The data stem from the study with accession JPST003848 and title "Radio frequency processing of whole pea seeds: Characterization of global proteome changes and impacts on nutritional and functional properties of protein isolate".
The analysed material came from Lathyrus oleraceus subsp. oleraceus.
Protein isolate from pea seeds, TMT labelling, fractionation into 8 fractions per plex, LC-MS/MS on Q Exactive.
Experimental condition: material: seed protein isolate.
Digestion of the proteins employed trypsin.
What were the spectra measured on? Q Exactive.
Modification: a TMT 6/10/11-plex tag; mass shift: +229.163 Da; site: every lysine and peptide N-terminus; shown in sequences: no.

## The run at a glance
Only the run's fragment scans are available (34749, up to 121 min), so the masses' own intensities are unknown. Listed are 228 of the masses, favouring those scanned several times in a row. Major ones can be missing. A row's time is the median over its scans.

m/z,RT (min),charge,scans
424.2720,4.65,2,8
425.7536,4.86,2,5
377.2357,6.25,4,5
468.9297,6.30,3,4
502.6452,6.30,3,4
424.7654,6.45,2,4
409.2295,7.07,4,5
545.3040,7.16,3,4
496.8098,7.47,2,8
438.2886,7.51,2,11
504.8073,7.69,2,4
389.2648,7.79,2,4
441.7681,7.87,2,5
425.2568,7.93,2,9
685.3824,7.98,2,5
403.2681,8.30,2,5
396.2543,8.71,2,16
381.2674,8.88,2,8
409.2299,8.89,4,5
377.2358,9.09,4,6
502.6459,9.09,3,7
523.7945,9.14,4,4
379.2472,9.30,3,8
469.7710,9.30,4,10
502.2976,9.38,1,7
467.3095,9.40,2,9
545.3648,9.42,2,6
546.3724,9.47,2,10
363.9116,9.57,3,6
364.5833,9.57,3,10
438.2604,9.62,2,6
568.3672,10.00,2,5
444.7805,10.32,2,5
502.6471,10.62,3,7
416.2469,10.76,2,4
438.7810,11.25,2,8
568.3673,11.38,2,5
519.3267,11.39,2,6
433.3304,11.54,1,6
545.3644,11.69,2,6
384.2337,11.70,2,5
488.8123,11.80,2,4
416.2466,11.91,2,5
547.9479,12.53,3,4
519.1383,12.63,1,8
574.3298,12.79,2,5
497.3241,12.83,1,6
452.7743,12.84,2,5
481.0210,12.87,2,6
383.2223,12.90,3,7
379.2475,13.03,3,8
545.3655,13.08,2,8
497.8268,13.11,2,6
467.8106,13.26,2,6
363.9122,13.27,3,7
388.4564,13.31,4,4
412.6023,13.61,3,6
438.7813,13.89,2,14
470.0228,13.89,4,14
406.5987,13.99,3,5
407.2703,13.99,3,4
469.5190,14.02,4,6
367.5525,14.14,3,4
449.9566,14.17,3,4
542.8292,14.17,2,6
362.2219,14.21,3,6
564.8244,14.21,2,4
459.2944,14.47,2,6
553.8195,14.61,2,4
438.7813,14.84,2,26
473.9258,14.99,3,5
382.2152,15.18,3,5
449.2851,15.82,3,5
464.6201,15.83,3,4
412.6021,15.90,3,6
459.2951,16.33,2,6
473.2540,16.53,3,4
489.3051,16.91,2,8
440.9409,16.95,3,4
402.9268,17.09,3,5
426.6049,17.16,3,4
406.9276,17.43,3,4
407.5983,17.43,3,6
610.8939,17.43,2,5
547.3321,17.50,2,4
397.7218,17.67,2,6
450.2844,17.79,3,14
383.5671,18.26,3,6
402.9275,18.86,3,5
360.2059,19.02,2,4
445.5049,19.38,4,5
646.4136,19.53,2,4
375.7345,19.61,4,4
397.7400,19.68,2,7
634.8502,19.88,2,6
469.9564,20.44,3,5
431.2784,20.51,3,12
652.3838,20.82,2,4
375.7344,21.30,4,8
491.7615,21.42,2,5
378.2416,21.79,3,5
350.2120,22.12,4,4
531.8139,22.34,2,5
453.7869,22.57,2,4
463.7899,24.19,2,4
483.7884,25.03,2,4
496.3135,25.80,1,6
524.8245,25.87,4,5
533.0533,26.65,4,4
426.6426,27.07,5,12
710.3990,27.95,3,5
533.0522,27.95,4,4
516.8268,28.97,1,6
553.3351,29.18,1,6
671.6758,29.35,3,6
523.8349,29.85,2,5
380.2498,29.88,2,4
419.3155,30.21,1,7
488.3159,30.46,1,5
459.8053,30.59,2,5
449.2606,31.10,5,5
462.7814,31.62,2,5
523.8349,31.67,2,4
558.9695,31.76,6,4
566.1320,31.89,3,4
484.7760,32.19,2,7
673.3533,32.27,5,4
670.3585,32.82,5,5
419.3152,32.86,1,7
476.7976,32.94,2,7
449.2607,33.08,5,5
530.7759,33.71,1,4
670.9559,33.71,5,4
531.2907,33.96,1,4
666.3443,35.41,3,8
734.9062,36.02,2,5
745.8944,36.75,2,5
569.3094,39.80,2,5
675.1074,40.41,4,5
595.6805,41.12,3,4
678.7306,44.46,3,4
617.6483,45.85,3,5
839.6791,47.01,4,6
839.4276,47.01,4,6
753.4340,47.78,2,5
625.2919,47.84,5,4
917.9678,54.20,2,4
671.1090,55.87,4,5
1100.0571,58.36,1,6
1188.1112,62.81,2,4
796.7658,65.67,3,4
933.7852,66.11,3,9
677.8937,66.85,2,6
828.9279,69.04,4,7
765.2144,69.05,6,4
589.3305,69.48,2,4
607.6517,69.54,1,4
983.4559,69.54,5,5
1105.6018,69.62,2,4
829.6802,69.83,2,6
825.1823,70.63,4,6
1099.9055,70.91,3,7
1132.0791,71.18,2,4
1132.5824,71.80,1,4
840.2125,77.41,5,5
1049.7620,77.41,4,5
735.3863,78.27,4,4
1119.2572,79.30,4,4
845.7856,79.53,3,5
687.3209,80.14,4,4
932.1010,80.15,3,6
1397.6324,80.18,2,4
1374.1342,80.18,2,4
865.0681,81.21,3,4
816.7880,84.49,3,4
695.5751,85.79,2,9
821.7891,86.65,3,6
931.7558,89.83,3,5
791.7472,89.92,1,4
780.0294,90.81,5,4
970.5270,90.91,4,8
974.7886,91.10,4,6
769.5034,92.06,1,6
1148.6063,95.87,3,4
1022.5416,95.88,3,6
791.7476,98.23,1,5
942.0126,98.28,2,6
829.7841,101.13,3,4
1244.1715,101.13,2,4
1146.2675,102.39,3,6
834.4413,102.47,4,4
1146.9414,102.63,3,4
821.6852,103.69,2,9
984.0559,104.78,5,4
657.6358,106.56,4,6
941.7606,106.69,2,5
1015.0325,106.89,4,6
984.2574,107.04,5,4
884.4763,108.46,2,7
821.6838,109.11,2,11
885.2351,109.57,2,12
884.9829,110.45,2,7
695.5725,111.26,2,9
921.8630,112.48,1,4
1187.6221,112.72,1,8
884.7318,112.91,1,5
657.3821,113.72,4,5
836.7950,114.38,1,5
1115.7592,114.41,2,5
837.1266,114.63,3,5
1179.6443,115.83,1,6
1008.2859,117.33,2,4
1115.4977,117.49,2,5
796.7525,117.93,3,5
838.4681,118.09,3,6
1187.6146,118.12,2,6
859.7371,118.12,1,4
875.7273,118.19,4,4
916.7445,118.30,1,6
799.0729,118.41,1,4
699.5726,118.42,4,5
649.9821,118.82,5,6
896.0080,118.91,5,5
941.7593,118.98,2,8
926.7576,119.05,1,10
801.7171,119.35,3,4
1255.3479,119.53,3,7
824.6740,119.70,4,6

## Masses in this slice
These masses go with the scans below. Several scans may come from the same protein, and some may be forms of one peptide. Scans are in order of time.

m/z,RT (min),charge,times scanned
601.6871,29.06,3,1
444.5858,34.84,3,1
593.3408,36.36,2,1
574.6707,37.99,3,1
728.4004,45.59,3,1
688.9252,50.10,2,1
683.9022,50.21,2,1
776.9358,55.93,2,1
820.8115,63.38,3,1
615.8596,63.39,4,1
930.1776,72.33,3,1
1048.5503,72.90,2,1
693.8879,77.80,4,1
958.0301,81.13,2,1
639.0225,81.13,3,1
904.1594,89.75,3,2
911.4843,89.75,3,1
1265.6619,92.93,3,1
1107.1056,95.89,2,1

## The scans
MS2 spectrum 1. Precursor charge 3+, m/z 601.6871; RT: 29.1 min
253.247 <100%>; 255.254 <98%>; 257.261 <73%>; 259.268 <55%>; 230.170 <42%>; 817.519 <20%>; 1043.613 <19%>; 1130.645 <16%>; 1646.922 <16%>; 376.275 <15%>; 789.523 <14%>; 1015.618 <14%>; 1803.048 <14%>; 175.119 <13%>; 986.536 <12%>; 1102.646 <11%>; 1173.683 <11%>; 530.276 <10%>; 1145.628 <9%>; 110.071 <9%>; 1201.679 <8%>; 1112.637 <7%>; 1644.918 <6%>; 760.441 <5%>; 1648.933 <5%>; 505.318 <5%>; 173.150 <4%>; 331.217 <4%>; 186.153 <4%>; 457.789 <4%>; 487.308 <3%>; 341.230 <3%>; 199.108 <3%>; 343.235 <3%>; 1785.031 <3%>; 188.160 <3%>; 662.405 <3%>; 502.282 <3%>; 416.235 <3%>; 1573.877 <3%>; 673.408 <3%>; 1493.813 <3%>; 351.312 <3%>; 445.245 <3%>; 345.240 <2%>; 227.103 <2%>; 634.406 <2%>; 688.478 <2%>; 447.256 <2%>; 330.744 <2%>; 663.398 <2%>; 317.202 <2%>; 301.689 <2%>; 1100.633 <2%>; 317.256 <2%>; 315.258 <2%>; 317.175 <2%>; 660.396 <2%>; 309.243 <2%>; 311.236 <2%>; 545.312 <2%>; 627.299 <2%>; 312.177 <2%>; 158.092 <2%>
Peak annotations:
y1 +K 376.275
y2 +E 505.318
y3++ +P 301.689
y4 +A 673.408
y5 +S 760.441
y6++ +E 445.245
y7 +P 986.536
b1 +T 331.217
b2 +K 688.478
b3 +E 817.519
b4++ +P 457.789
b5 +E 1043.613
b6 +S 1130.645
b7 +A 1201.679
y2-H2O 487.308
b6-H2O 1112.637
a3 789.523
a5 1015.618
a6 1102.646
a7 1173.683
precursor 1803.048
intact tag 230.170
Sequences that fit:
  TKEPESAPEK [99%]

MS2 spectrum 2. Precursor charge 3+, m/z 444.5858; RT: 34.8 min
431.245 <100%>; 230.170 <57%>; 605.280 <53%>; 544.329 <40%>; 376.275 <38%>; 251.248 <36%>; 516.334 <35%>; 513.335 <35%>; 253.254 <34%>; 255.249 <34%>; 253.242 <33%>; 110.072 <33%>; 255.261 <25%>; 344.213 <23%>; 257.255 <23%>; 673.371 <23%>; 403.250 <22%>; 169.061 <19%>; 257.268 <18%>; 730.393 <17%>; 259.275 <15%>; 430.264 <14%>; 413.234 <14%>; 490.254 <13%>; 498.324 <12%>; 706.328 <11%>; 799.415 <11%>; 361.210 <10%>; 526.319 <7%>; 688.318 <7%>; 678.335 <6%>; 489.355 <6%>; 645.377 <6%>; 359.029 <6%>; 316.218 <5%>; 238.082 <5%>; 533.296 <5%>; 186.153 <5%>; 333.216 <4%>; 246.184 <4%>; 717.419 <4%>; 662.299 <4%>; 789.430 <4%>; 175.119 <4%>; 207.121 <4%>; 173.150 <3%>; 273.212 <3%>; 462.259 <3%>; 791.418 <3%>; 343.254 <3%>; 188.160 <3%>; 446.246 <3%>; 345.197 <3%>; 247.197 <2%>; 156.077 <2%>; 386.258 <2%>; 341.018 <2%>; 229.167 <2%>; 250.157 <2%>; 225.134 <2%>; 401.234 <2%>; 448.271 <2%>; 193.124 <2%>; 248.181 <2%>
Peak annotations:
y1 +K 376.275
y2 +H 513.335
b1 +M 361.210
b2 +E 490.254
b3 +D 605.280
b4 +T 706.328
y5-NH3++ 413.234
b4-H2O 688.318
a1 333.216
a2 462.259
a4 678.335
imm(H) 110.072
intact tag 230.170
Sequences that fit:
  MEDTLHK [85%]

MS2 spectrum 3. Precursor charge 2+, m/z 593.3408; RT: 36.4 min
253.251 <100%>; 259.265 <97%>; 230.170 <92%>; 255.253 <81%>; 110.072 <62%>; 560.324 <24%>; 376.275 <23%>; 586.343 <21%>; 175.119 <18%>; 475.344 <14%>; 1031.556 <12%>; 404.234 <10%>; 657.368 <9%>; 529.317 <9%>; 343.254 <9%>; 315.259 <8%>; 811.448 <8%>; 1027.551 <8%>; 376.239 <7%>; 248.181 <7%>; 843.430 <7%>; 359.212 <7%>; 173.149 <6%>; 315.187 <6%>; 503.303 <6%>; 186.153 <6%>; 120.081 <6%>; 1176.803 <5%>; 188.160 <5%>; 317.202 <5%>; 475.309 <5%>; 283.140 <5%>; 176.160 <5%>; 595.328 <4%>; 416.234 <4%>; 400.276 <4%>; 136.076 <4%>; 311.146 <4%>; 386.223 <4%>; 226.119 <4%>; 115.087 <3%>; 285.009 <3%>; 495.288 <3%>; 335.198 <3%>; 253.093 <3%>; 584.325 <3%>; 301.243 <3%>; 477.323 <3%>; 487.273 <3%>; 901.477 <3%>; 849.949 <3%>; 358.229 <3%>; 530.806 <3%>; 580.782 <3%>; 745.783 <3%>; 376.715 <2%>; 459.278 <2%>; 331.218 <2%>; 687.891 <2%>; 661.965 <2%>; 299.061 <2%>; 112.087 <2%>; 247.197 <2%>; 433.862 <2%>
Peak annotations:
y1 +R 175.119
y6 657.368
y8 +GE 843.430
b1 +L 343.254
b2 +G 400.276
b3 +E 529.317
b4 +G 586.343
b6 +PQ 811.448
a1 315.259
imm(R-NH3) 112.087
intact tag 230.170
Sequences that fit:
  LGEGPQISR [90%]

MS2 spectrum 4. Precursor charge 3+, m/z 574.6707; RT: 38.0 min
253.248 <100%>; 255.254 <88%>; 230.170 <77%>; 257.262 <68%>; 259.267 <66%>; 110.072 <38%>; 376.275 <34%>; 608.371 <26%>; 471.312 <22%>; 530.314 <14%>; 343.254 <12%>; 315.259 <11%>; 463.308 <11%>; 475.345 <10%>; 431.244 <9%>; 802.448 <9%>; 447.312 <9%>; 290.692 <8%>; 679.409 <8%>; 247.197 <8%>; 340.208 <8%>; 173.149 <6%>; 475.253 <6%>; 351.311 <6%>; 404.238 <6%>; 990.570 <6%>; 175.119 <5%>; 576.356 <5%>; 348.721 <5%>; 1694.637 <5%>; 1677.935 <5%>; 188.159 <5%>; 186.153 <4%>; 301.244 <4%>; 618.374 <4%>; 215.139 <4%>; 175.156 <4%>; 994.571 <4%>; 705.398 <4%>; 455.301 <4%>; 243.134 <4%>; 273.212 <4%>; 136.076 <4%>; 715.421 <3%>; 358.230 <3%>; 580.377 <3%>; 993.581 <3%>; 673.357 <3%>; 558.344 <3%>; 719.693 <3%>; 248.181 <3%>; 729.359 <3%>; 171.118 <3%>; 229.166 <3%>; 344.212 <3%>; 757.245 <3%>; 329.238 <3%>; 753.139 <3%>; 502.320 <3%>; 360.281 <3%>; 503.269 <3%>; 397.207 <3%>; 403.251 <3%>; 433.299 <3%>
Peak annotations:
y1 +K 376.275
y2 +A 447.312
y3 +E 576.356
y4 +E 705.398
y5 +P 802.448
b1 +L 343.254
b2 +Q 471.312
b3 +H 608.371
b4 +A 679.409
b4++ 340.208
b5++ +Q 404.238
y3-H2O 558.344
a1 315.259
a3 580.377
imm(H) 110.072
intact tag 230.170
Sequences that fit:
  LQHAQLPEEAK [99%]

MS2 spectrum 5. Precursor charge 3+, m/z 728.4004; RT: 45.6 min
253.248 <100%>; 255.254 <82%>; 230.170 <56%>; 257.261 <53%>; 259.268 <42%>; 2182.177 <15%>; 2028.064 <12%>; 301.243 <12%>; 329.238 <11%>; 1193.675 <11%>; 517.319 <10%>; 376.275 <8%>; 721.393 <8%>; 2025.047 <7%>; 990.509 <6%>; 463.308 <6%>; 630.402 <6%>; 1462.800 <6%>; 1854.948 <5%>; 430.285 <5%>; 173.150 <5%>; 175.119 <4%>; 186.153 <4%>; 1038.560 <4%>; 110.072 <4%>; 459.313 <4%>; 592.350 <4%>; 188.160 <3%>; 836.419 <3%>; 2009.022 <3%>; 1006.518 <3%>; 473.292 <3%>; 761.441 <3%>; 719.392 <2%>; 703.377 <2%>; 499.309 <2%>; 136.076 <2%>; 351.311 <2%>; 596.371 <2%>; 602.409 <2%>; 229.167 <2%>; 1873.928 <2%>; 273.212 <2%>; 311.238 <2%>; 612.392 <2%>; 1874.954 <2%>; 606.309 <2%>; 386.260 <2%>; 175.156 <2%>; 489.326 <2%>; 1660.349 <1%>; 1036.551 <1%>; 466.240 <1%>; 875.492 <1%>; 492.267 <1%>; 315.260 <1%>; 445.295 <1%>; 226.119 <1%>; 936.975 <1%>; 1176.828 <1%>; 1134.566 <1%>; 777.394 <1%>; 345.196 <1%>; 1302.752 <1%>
Peak annotations:
y1 +K 376.275
y2 +S 463.308
y3 +E 592.350
y4 +E 721.393
y5 +D 836.419
y6 +K 1193.675
y9++ +MND 777.394
y12 +TSI 1854.948
b1 +V 329.238
b2 +T 430.285
b3 +S 517.319
b4 +I 630.402
b5 +M 761.441
b6 +N 875.492
b7 +D 990.509
b9 +KD 1462.800
y2-H2O 445.295
y4-H2O 703.377
b3-H2O 499.309
b4-H2O 612.392
a1 301.243
a3 489.326
a4 602.409
intact tag 230.170
Sequences that fit:
  VTSIMNDKDEESK [99%]

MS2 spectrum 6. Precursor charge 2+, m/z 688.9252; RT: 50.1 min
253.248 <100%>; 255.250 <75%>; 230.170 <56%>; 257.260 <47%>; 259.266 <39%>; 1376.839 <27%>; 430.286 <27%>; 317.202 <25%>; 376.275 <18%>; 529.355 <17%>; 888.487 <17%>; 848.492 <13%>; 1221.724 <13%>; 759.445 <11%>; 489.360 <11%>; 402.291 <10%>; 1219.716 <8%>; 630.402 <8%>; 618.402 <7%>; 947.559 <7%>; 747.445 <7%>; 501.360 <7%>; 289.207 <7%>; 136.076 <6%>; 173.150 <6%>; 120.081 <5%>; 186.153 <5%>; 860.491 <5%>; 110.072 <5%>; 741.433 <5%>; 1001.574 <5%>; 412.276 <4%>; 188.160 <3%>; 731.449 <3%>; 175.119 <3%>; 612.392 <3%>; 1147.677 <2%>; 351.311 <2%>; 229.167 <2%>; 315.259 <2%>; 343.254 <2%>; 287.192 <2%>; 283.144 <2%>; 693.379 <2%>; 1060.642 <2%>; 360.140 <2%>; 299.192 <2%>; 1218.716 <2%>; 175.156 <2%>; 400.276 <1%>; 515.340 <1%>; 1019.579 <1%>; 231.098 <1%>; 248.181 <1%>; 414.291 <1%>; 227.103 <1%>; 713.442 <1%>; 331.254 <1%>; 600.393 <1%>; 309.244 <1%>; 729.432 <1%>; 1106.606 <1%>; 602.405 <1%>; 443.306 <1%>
Peak annotations:
y1 +K 376.275
y2 +L 489.360
y3 +E 618.402
y4 +E 747.445
y5 +T 848.492
y6 +V 947.559
y7 +L 1060.642
b1 +S 317.202
b2 +L 430.286
b3 +V 529.355
b4 +T 630.402
b5 +E 759.445
b6 +E 888.487
b7 +L 1001.574
y3-H2O 600.393
y4-H2O 729.432
b2-H2O 412.276
b4-H2O 612.392
b5-H2O 741.433
a1 289.207
a2 402.291
a3 501.360
a4 602.405
a5 731.449
a6 860.491
precursor 1376.839
int(TEE) 360.140
intact tag 230.170
Sequences that fit:
  SLVTEELK [98%]

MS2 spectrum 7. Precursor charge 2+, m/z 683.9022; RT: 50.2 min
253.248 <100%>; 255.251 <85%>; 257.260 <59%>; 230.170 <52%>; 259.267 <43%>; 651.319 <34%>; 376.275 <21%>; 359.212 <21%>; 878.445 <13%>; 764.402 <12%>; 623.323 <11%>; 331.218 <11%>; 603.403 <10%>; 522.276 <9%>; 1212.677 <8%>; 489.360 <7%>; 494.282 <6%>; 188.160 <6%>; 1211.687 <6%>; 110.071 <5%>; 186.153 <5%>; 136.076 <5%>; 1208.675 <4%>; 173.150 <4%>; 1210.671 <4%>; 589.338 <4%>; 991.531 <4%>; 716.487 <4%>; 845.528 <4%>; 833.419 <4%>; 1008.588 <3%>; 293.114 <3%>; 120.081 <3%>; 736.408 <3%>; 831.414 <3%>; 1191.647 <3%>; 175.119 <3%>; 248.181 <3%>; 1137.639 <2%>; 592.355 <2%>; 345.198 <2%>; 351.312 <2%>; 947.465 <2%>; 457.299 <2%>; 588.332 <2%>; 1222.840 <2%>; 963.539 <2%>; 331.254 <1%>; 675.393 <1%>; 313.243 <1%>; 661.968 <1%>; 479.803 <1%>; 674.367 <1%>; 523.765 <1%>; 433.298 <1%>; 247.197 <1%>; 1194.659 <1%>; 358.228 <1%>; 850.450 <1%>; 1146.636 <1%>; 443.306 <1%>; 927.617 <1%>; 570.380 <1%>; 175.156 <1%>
Peak annotations:
y1 +K 376.275
y2 +L 489.360
y3 +N 603.403
y4 +I 716.487
y5 +E 845.528
y6 +Y 1008.588
b1 +E 359.212
b2 +Y 522.276
b3 +E 651.319
b4 +I 764.402
b5 +N 878.445
b6 +L 991.531
a1 331.218
a2 494.282
a3 623.323
a4 736.408
a5 850.450
a6 963.539
precursor-NH3++ 675.393
imm(Y) 136.076
intact tag 230.170
Sequences that fit:
  EYEINLK [99%]

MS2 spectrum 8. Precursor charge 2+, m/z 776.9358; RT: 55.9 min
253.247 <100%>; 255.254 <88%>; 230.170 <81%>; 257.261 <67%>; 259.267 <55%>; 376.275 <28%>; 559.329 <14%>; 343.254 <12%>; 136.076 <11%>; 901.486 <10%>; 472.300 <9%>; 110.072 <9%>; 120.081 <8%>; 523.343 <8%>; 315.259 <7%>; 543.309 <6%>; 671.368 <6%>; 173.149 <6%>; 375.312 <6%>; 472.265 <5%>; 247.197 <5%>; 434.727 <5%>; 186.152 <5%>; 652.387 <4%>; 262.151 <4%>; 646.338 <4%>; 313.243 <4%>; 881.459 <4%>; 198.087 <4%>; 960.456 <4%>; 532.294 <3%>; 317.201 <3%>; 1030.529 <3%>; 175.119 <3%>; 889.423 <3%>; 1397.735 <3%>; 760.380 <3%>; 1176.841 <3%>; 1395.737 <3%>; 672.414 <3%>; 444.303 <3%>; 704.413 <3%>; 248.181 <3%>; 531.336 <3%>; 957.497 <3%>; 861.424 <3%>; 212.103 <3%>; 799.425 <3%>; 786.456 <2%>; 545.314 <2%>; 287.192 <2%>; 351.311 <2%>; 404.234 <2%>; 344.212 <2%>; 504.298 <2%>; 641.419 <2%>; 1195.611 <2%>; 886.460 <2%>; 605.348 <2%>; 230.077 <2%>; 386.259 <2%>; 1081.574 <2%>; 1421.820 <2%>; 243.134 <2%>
Peak annotations:
y1 +K 376.275
y2 +F 523.343
y3 +E 652.387
y5 +ND 881.459
y7 +SI 1081.574
b1 +L 343.254
b2 +E 472.300
b3 +S 559.329
b4 +I 672.414
b5 +N 786.456
b6 +D 901.486
b7 +E 1030.529
a1 315.259
a2 444.303
a3 531.336
imm(F) 120.081
intact tag 230.170
Sequences that fit:
  LESINDEFK [99%]

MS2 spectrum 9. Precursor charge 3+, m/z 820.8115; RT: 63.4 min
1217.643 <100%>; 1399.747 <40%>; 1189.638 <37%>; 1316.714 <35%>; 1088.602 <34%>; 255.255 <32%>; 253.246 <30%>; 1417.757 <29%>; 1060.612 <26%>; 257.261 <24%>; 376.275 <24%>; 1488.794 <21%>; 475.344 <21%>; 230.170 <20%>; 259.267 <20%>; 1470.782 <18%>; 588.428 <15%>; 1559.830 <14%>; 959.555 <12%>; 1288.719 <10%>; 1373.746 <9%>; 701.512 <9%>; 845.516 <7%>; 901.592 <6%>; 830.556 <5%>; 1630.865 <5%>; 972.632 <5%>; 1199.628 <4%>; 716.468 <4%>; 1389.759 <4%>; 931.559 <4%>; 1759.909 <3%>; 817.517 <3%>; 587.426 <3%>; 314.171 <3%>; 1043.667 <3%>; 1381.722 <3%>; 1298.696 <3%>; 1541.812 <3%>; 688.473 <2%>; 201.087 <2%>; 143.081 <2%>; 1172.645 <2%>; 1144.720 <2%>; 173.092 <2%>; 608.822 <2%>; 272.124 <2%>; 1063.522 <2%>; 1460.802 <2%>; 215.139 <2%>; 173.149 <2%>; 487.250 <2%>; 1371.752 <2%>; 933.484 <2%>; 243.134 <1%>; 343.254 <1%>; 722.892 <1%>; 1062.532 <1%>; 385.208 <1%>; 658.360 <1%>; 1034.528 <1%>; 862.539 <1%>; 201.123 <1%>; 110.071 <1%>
Peak annotations:
y1 +K 376.275
y2 +V 475.344
y3 +L 588.428
y4 +L 701.512
y5 +E 830.556
y6 +A 901.592
y7 +A 972.632
y8 +A 1043.667
y9 +T 1144.720
b1 +K 587.426
b2 +E 716.468
b3 +E 845.516
b4 +N 959.555
b5 +E 1088.602
b6 +E 1217.643
b7 +V 1316.714
b8 +T 1417.757
b9 +A 1488.794
b10 +A 1559.830
b11 +A 1630.865
b12 +E 1759.909
b6-H2O 1199.628
b7-H2O 1298.696
b8-H2O 1399.747
b9-H2O 1470.782
b10-H2O 1541.812
a2 688.473
a3 817.517
a4 931.559
a6 1189.638
a7 1288.719
a8 1389.759
a9 1460.802
int(AA) 143.081
int(TA) 173.092
int(AE) 201.087
int(VT) 201.123
int(EL-CO) 215.139
int(EL) 243.134
int(AAE) 272.124
int(AEL) 314.171
int(AAEL) 385.208
intact tag 230.170
Sequences that fit:
  KEENEEVTAAAELLVK [99%]

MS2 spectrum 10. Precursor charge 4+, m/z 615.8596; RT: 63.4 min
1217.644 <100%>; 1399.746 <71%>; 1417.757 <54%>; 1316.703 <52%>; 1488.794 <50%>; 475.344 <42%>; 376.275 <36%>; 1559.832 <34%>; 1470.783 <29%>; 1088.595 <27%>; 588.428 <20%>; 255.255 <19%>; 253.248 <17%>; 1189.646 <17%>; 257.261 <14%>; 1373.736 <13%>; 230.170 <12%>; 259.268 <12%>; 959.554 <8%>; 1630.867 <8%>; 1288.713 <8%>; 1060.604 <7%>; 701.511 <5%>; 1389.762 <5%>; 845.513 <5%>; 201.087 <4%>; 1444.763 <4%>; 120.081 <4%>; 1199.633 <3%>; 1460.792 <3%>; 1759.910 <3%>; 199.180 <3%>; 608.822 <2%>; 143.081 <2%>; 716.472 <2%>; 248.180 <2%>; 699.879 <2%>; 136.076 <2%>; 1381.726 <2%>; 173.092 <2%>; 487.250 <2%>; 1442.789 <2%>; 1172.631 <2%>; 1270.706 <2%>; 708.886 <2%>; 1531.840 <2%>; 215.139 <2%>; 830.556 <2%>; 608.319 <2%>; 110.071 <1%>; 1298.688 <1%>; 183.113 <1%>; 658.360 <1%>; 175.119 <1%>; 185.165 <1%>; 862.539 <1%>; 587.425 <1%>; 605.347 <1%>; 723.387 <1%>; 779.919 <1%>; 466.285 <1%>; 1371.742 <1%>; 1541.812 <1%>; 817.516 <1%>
Same neutral mass as scan 9, in a different charge state and at about the same time. The peaks in common include scan 9's b10, b11, b12, y1, y2, y3, y4 and y5.
Peak annotations:
y1 +K 376.275
y2 +V 475.344
y3 +L 588.428
y4 +L 701.511
y5 +E 830.556
b1 +K 587.425
b2 +E 716.472
b3 +E 845.513
b4 +N 959.554
b5 +E 1088.595
b6 +E 1217.644
b7 +V 1316.703
b8 +T 1417.757
b9 +A 1488.794
b10 +A 1559.832
b11 +A 1630.867
b12 +E 1759.910
b6-H2O 1199.633
b7-H2O 1298.688
b8-H2O 1399.746
b9-H2O 1470.783
b10-H2O 1541.812
a3 817.516
a5 1060.604
a6 1189.646
a7 1288.713
a8 1389.762
a9 1460.792
a10 1531.840
int(AA) 143.081
int(TA) 173.092
int(AE) 201.087
intact tag 230.170
Sequences that fit:
  KEENEEVTAAAELLVK [99%]

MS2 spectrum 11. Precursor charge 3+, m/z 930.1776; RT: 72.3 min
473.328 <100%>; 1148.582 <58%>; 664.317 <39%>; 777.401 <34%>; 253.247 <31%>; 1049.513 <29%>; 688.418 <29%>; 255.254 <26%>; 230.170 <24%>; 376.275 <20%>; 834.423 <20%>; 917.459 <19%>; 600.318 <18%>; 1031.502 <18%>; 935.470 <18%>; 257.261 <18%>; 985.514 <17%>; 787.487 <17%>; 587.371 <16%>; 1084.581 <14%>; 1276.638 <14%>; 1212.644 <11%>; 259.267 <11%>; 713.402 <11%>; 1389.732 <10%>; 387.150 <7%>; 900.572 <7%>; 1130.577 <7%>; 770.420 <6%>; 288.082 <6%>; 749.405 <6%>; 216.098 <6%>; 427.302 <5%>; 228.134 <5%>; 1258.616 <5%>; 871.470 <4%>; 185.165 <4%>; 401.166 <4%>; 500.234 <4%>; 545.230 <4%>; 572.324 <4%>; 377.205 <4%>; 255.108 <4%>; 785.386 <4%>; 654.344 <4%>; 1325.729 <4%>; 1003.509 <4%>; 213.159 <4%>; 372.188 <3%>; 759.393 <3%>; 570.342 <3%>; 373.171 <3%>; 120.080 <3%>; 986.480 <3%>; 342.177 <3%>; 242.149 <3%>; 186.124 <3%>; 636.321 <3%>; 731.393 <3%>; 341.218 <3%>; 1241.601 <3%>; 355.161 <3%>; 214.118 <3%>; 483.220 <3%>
Peak annotations:
y1 +K 376.275
y2 +P 473.328
y3 +N 587.371
y4 +T 688.418
y5 +V 787.487
y6 +L 900.572
b1 +M(+15.99) 377.205
b4 +TGE 664.317
b5 +I 777.401
b6 +G 834.423
b7 +T 935.470
b8 +N 1049.513
b9 +V 1148.582
b10 +Q 1276.638
b11 +I 1389.732
y3-NH3 570.342
b4-CH4SO 600.318
b5-CH4SO 713.402
b5-H2O 759.393
b6-CH4SO 770.420
b7-CH4SO 871.470
b7-H2O 917.459
b8-CH4SO 985.514
b8-H2O 1031.502
b9-CH4SO 1084.581
b9-H2O 1130.577
b10-CH4SO 1212.644
b11-CH4SO 1325.729
a4 636.321
a5 749.405
int(IV-CO) 185.165
int(NV-CO) 186.124
int(IV) 213.159
int(NV) 214.118
int(TN) 216.098
int(VQ) 228.134
int(QI) 242.149
int(GDD) 288.082
int(VQI) 341.218
int(NVQ) 342.177
int(GTNV) 372.188
int(VGDD) 387.150
int(GDDL) 401.166
intact tag 230.170
Sequences that fit:
  M(+15.99)TGEIGTNVQIVGDDLLVTNPK [99%]

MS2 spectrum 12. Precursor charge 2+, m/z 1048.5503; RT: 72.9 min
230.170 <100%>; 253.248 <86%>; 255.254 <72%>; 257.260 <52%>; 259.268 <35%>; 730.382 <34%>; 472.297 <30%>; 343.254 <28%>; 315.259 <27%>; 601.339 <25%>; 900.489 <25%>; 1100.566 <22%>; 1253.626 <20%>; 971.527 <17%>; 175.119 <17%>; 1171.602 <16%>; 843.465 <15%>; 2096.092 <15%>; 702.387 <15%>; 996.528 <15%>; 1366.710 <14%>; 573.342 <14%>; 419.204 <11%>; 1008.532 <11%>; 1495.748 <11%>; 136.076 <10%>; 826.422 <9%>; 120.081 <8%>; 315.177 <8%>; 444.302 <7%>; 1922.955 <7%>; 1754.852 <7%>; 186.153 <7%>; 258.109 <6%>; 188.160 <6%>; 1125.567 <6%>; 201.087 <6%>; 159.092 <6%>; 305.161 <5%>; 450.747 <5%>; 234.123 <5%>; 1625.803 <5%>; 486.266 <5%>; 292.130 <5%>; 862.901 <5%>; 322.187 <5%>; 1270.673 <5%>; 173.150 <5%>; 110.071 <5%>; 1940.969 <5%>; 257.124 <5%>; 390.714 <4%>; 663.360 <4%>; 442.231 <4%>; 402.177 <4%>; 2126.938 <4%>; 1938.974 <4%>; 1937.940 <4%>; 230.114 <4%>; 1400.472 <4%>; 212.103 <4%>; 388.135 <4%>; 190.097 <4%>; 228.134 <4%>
Peak annotations:
y1 +R 175.119
y2 +F 322.187
y6 663.360
y7 +Y 826.422
y9 +AV 996.528
y10 +E 1125.567
y12 +GA 1253.626
y13 +L 1366.710
y14 +E 1495.748
b1 +I 343.254
b2 +E 472.297
b3 +E 601.339
b4 +E 730.382
b5 +L 843.465
b6 +G 900.489
b7 +A 971.527
b8 +E 1100.566
b9 +A 1171.602
b10 +V 1270.673
y2-NH3 305.161
y3-NH3 419.204
a1 315.259
a2 444.302
a3 573.342
a4 702.387
precursor 2096.092
int(AE) 201.087
int(AGV) 228.134
int(GAE) 258.109
int(YAG) 292.130
int(EEE) 388.135
imm(F) 120.081
imm(Y) 136.076
intact tag 230.170
Sequences that fit:
  IEEELGAEAVYAGVNFR [99%]

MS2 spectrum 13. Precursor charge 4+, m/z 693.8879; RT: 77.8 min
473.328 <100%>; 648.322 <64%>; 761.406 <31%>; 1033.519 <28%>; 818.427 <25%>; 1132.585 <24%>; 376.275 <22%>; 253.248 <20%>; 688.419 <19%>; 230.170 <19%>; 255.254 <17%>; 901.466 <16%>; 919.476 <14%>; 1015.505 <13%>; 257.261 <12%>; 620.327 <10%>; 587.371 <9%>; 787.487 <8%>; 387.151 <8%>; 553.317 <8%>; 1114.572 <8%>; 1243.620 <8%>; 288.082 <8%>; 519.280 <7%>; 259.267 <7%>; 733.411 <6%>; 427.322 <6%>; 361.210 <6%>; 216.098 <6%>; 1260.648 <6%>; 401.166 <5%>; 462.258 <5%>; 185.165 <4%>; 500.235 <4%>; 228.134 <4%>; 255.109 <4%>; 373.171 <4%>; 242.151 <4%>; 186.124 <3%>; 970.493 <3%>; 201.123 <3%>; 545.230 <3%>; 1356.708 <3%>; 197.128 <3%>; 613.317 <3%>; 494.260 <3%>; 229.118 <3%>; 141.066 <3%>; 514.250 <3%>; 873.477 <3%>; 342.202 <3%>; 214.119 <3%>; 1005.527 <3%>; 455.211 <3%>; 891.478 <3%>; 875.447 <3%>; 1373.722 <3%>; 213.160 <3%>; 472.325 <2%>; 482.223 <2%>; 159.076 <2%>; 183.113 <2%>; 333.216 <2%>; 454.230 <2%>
Against scan 11, the neutral mass is about 15.99 Da lighter. The peaks in common include that scan's y1, y2, y3, y4 and y5. Shifted by that mass: scan 11's b1 to 361.210, b4 to 648.322, b5 to 761.406, b6 to 818.427, b7 to 919.476.
Peak annotations:
y1 +K 376.275
y2 +P 473.328
y3 +N 587.371
y4 +T 688.419
y5 +V 787.487
b1 +M 361.210
b2 +T 462.258
b3 +G 519.280
b4 +E 648.322
b5 +I 761.406
b6 +G 818.427
b7 +T 919.476
b8 +N 1033.519
b9 +V 1132.585
b10 +Q 1260.648
b11 +I 1373.722
b7-H2O 901.466
b8-H2O 1015.505
b9-H2O 1114.572
b10-NH3 1243.620
b11-NH3 1356.708
a1 333.216
a4 620.327
a5 733.411
a7 891.478
a8 1005.527
int(TG-H2O) 141.066
int(TG) 159.076
int(VT-H2O) 183.113
int(IV-CO) 185.165
int(NV-CO) 186.124
int(VT) 201.123
int(IV) 213.160
int(NV) 214.119
int(TN) 216.098
int(VQ) 228.134
int(DL) 229.118
int(QI) 242.151
int(GDD) 288.082
int(DLL) 342.202
int(VGDD) 387.151
int(GDDL) 401.166
intact tag 230.170
Sequences that fit:
  MTGEIGTNVQIVGDDLLVTNPK [99%]

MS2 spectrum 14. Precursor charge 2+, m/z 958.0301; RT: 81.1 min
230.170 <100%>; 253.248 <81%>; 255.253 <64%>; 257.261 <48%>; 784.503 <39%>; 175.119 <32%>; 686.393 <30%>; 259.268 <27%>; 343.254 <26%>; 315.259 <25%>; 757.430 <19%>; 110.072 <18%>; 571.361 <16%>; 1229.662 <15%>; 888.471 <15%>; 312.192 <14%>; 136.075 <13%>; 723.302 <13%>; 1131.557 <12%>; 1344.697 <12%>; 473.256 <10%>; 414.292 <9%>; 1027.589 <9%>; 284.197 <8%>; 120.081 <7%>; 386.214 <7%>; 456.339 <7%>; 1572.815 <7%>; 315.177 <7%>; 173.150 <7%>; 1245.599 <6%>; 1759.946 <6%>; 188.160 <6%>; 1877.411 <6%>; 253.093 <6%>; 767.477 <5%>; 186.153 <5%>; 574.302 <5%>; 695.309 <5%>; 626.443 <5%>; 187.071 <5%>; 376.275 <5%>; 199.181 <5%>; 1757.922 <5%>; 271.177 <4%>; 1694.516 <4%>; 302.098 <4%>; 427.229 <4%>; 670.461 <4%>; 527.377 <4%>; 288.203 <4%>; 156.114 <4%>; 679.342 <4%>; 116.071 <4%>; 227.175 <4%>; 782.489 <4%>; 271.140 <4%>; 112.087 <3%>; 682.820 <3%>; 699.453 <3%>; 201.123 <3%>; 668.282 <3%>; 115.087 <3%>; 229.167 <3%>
Peak annotations:
y1 +R 175.119
y2 +L 288.203
y6 670.461
y7 +N 784.503
y10 +AGD 1027.589
y12 +AM 1229.662
y13 +D 1344.697
y15 +LD 1572.815
b1 +I 343.254
b2 +L 456.339
b3 +D 571.361
b4 +D 686.393
b5 +A 757.430
b6 +M 888.471
b9 +AGD 1131.557
b10 +N 1245.599
y2-NH3 271.177
y7-NH3 767.477
a1 315.259
int(NVG) 271.140
int(GLL) 284.197
int(DDA) 302.098
imm(R-NH3) 112.087
intact tag 230.170
Sequences that fit:
  ILDDAMAGDNVGLLLR [99%]

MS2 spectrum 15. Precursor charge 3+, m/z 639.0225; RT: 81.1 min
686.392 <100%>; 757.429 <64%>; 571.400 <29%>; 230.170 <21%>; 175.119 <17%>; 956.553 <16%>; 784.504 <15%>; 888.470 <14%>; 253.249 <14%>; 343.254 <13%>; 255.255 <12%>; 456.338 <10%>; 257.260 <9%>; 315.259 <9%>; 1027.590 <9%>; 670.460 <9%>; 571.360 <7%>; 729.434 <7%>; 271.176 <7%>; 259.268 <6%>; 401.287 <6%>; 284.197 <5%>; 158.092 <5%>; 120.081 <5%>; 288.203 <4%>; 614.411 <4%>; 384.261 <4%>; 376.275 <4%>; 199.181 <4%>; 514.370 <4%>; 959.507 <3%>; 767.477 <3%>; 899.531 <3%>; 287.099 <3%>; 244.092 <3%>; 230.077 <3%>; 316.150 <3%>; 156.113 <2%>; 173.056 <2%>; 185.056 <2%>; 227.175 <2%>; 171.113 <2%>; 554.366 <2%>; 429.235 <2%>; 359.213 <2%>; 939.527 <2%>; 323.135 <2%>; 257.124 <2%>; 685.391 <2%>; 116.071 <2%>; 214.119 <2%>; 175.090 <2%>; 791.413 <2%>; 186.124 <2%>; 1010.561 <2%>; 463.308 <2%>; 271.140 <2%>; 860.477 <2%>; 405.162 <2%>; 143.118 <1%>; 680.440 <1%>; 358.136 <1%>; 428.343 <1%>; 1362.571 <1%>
The same neutral mass as scan 14, at another charge and at about the same time. Recurring here: that scan's b4, b5, b6, y1, y2, y6, y7 and y10.
Peak annotations:
y1 +R 175.119
y2 +L 288.203
y3 +L 401.287
y4 +L 514.370
y6 +VG 670.460
y7 +N 784.504
y8 +D 899.531
y9 +G 956.553
y10 +A 1027.590
b1 +I 343.254
b2 +L 456.338
b3 +D 571.360
b4 +D 686.392
b5 +A 757.429
b6 +M 888.470
b7 +A 959.507
y1-NH3 158.092
y2-NH3 271.176
y3-NH3 384.261
y5-NH3 554.366
y7-NH3 767.477
y9-NH3 939.527
y10-NH3 1010.561
a1 315.259
a2 428.343
a5 729.434
a6 860.477
int(GL-CO) 143.118
int(GL) 171.113
int(GD) 173.056
int(NV-CO) 186.124
int(LL-CO) 199.181
int(NV) 214.119
int(LL) 227.175
int(DN) 230.077
int(AGD) 244.092
int(NVG) 271.140
int(GLL) 284.197
int(GDN) 287.099
int(AGDN) 358.136
intact tag 230.170
Sequences that fit:
  ILDDAMAGDNVGLLLR [99%]

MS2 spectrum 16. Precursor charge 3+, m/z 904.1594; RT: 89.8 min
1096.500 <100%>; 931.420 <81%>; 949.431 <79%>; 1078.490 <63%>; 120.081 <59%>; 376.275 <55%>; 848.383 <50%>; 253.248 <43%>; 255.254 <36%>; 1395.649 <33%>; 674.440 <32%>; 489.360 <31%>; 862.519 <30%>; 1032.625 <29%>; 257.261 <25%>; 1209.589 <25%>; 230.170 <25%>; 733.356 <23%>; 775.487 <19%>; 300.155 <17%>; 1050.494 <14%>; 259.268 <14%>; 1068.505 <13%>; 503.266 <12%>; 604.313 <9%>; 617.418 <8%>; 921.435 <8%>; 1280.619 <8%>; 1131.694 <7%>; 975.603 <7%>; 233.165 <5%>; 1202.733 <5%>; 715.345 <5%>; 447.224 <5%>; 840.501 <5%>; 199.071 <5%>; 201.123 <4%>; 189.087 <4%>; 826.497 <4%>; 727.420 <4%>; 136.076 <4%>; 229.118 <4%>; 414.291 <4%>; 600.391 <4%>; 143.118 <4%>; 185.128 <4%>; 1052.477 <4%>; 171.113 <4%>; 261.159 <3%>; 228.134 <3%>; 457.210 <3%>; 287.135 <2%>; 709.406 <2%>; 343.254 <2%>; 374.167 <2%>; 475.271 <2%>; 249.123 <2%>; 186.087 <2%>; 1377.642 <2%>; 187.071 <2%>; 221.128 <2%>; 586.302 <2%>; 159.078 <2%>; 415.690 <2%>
Peak annotations:
y1 +K 376.275
y2 +I 489.360
y3 +Q 617.418
y4 +G 674.440
y5 +T 775.487
y6 +S 862.519
y7 +L 975.603
y8 +G 1032.625
y9 +V 1131.694
y10 +A 1202.733
b3 +SGE 503.266
b4 +T 604.313
b5 +E 733.356
b6 +D 848.383
b7 +T 949.431
b8 +F 1096.500
b9 +I 1209.589
b10 +A 1280.619
b11 +D 1395.649
y3-NH3 600.391
b4-H2O 586.302
b5-H2O 715.345
b7-H2O 931.420
b8-H2O 1078.490
b11-H2O 1377.642
a3 475.271
a7 921.435
a8 1068.505
int(AV-CO) 143.118
int(TG) 159.078
int(AV) 171.113
int(IA) 185.128
int(GQ) 186.087
int(GE) 187.071
int(ST) 189.087
int(LS) 201.123
int(TF-CO) 221.128
int(AVG) 228.134
int(DL) 229.118
int(FI-CO) 233.165
int(TF) 249.123
int(FI) 261.159
int(TGQ) 287.135
int(IAD) 300.155
int(STGQ) 374.167
int(FIAD) 447.224
imm(F) 120.081
intact tag 230.170
Sequences that fit:
  SGETEDTFIADLAVGLSTGQIK [99%]

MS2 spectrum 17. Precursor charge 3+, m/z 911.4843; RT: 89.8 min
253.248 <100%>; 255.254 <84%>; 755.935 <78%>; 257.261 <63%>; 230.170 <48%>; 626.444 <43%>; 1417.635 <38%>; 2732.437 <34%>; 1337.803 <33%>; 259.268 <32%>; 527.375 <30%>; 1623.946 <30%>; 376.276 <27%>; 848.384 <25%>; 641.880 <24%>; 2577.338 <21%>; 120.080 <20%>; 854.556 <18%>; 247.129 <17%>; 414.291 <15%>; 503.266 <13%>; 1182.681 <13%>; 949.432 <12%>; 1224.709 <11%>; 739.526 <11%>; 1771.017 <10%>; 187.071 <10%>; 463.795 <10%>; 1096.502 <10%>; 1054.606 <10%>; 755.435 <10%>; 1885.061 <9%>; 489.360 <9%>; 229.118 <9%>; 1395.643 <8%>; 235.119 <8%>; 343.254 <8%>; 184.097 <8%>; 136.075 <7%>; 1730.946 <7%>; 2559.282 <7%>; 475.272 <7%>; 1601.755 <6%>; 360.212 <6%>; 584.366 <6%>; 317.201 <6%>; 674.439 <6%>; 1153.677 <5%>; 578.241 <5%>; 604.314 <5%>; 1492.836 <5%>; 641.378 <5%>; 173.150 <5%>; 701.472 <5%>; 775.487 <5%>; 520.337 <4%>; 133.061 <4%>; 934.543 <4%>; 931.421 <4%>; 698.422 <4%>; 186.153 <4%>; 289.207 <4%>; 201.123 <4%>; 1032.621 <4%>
Peak annotations: no assignments
Sequences that fit: unassigned

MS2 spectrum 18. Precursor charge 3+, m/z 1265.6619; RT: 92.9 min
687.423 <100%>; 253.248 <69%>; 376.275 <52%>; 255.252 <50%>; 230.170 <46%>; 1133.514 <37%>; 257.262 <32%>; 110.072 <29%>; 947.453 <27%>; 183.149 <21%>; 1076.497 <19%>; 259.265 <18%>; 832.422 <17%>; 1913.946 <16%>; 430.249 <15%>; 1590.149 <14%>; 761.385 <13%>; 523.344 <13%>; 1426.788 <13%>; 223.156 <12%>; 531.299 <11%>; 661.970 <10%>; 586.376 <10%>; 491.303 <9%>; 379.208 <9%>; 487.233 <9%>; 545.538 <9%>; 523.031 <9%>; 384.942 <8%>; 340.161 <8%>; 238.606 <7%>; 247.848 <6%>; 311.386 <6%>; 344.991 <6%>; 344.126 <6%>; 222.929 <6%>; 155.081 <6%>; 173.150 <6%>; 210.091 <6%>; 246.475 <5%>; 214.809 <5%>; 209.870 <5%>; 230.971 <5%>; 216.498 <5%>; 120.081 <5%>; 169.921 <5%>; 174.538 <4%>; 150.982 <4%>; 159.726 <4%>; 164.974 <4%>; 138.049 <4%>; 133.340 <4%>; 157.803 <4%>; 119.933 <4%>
Peak annotations:
y1 +K 376.275
y2 +D 491.303
y4 +PV 687.423
b2 +AE 430.249
b3 +T 531.299
b5 +ET 761.385
b6 +A 832.422
b7 +D 947.453
b8 +E 1076.497
b9 +G 1133.514
int(IQH) 379.208
imm(H) 110.072
intact tag 230.170
Sequences that fit:
  AETETADEGPIVTEVDIQHIVSSWTGIPVDK [90%]

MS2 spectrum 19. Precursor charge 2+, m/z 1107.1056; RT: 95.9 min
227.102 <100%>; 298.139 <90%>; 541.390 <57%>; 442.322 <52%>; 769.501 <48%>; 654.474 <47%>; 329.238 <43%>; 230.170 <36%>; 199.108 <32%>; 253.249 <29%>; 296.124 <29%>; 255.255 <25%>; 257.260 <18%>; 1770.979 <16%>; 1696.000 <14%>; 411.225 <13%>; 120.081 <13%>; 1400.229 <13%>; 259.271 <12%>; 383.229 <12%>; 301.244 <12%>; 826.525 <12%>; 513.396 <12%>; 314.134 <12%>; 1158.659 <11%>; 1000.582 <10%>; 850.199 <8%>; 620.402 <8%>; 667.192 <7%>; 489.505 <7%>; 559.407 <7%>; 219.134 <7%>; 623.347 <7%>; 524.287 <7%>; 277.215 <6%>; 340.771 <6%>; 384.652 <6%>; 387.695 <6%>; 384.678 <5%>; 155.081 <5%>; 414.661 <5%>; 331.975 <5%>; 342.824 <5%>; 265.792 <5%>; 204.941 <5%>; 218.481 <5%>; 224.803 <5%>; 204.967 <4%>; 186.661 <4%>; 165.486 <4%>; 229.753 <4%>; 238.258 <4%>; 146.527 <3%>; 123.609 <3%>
Peak annotations:
y2 +SI 219.134
b1 +V 329.238
b2 +I 442.322
b3 +V 541.390
b4 +L 654.474
b5 +N(+0.98) 769.501
b6 +G 826.525
b8 +SS 1000.582
b10 +GT 1158.659
a1 301.244
a3 513.396
int(PES-H2O) 296.124
int(PEA) 298.139
int(PES) 314.134
int(LPEA) 411.225
intact tag 230.170
Sequences that fit:
  VIVLN(+0.98)GSSGTPESLPEALSI [85%]

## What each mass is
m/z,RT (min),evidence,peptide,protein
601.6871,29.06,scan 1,TKEPESAPEK,Ran-binding protein 1 c (A0A9D5BI24)
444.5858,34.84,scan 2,MEDTLHK,"Chaperone protein ClpC, chloroplastic (P35100)"
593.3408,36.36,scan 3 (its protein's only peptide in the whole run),LGEGPQISR,Uncharacterized protein (A0A9D4WLD1) (rests on one peptide)
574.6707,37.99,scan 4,LQHAQLPEEAK,"Chaperone protein ClpC, chloroplastic (P35100)"
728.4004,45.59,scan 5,VTSIMNDKDEESK,tufA
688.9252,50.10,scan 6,SLVTEELK,"Chaperone protein ClpC, chloroplastic (P35100)"
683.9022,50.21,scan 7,EYEINLK,"Succinate dehydrogenase [ubiquinone] iron-sulfur subunit, mitochondrial (A0A9D4Y0G3)"
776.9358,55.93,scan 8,LESINDEFK,"Succinate dehydrogenase [ubiquinone] iron-sulfur subunit, mitochondrial (A0A9D4Y0G3)"
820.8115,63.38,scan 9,KEENEEVTAAAELLVK,Ran-binding protein 1 c (A0A9D5BI24)
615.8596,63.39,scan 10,KEENEEVTAAAELLVK,Ran-binding protein 1 c (A0A9D5BI24)
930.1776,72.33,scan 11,M(+15.99)TGEIGTNVQIVGDDLLVTNPK,phosphopyruvate hydratase (A0A9D4XT24)
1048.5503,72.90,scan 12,IEEELGAEAVYAGVNFR,phosphopyruvate hydratase (A0A9D4XT24)
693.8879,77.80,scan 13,MTGEIGTNVQIVGDDLLVTNPK,phosphopyruvate hydratase (A0A9D4XT24)
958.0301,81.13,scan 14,ILDDAMAGDNVGLLLR,tufA
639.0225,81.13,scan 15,ILDDAMAGDNVGLLLR,tufA
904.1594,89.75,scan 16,SGETEDTFIADLAVGLSTGQIK,phosphopyruvate hydratase (A0A9D4XT24)
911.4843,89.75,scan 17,unassigned,-
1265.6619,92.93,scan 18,AETETADEGPIVTEVDIQHIVSSWTGIPVDK,"Chaperone protein ClpC, chloroplastic (P35100)"
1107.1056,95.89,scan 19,VIVLN(+0.98)GSSGTPESLPEALSI,"Chaperone protein ClpC, chloroplastic (P35100)"

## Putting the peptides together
- Scans 1, 9 and 10: 2 peptides of Ran-binding protein 1 c (KIW84_012648, A0A9D5BI24). These scans cover residues 159-174 and 200-209 of its 225 residues.
- Scans 2, 4, 6, 18 and 19: 5 peptides of Chaperone protein ClpC, chloroplastic (P35100). These scans cover residues 496-506, 558-588, 600-606, 788-795 and 903-922 of its 922 residues.
- Scans 5, 14 and 15: 2 peptides of Elongation factor Tu, chloroplastic (tufA, O24310). These scans cover residues 354-369 and 431-443 of its 488 residues.
- Scans 7 and 8: 2 peptides of Succinate dehydrogenase [ubiquinone] iron-sulfur subunit, mitochondrial (KIW84_035142, A0A9D4Y0G3). These scans cover residues 67-73 and 237-245 of its 279 residues.
- Scans 11, 12, 13 and 16: 3 peptides of phosphopyruvate hydratase (KIW84_031434, A0A9D4XT24). These scans cover residues 314-335, 382-403 and 422-438 of its 444 residues.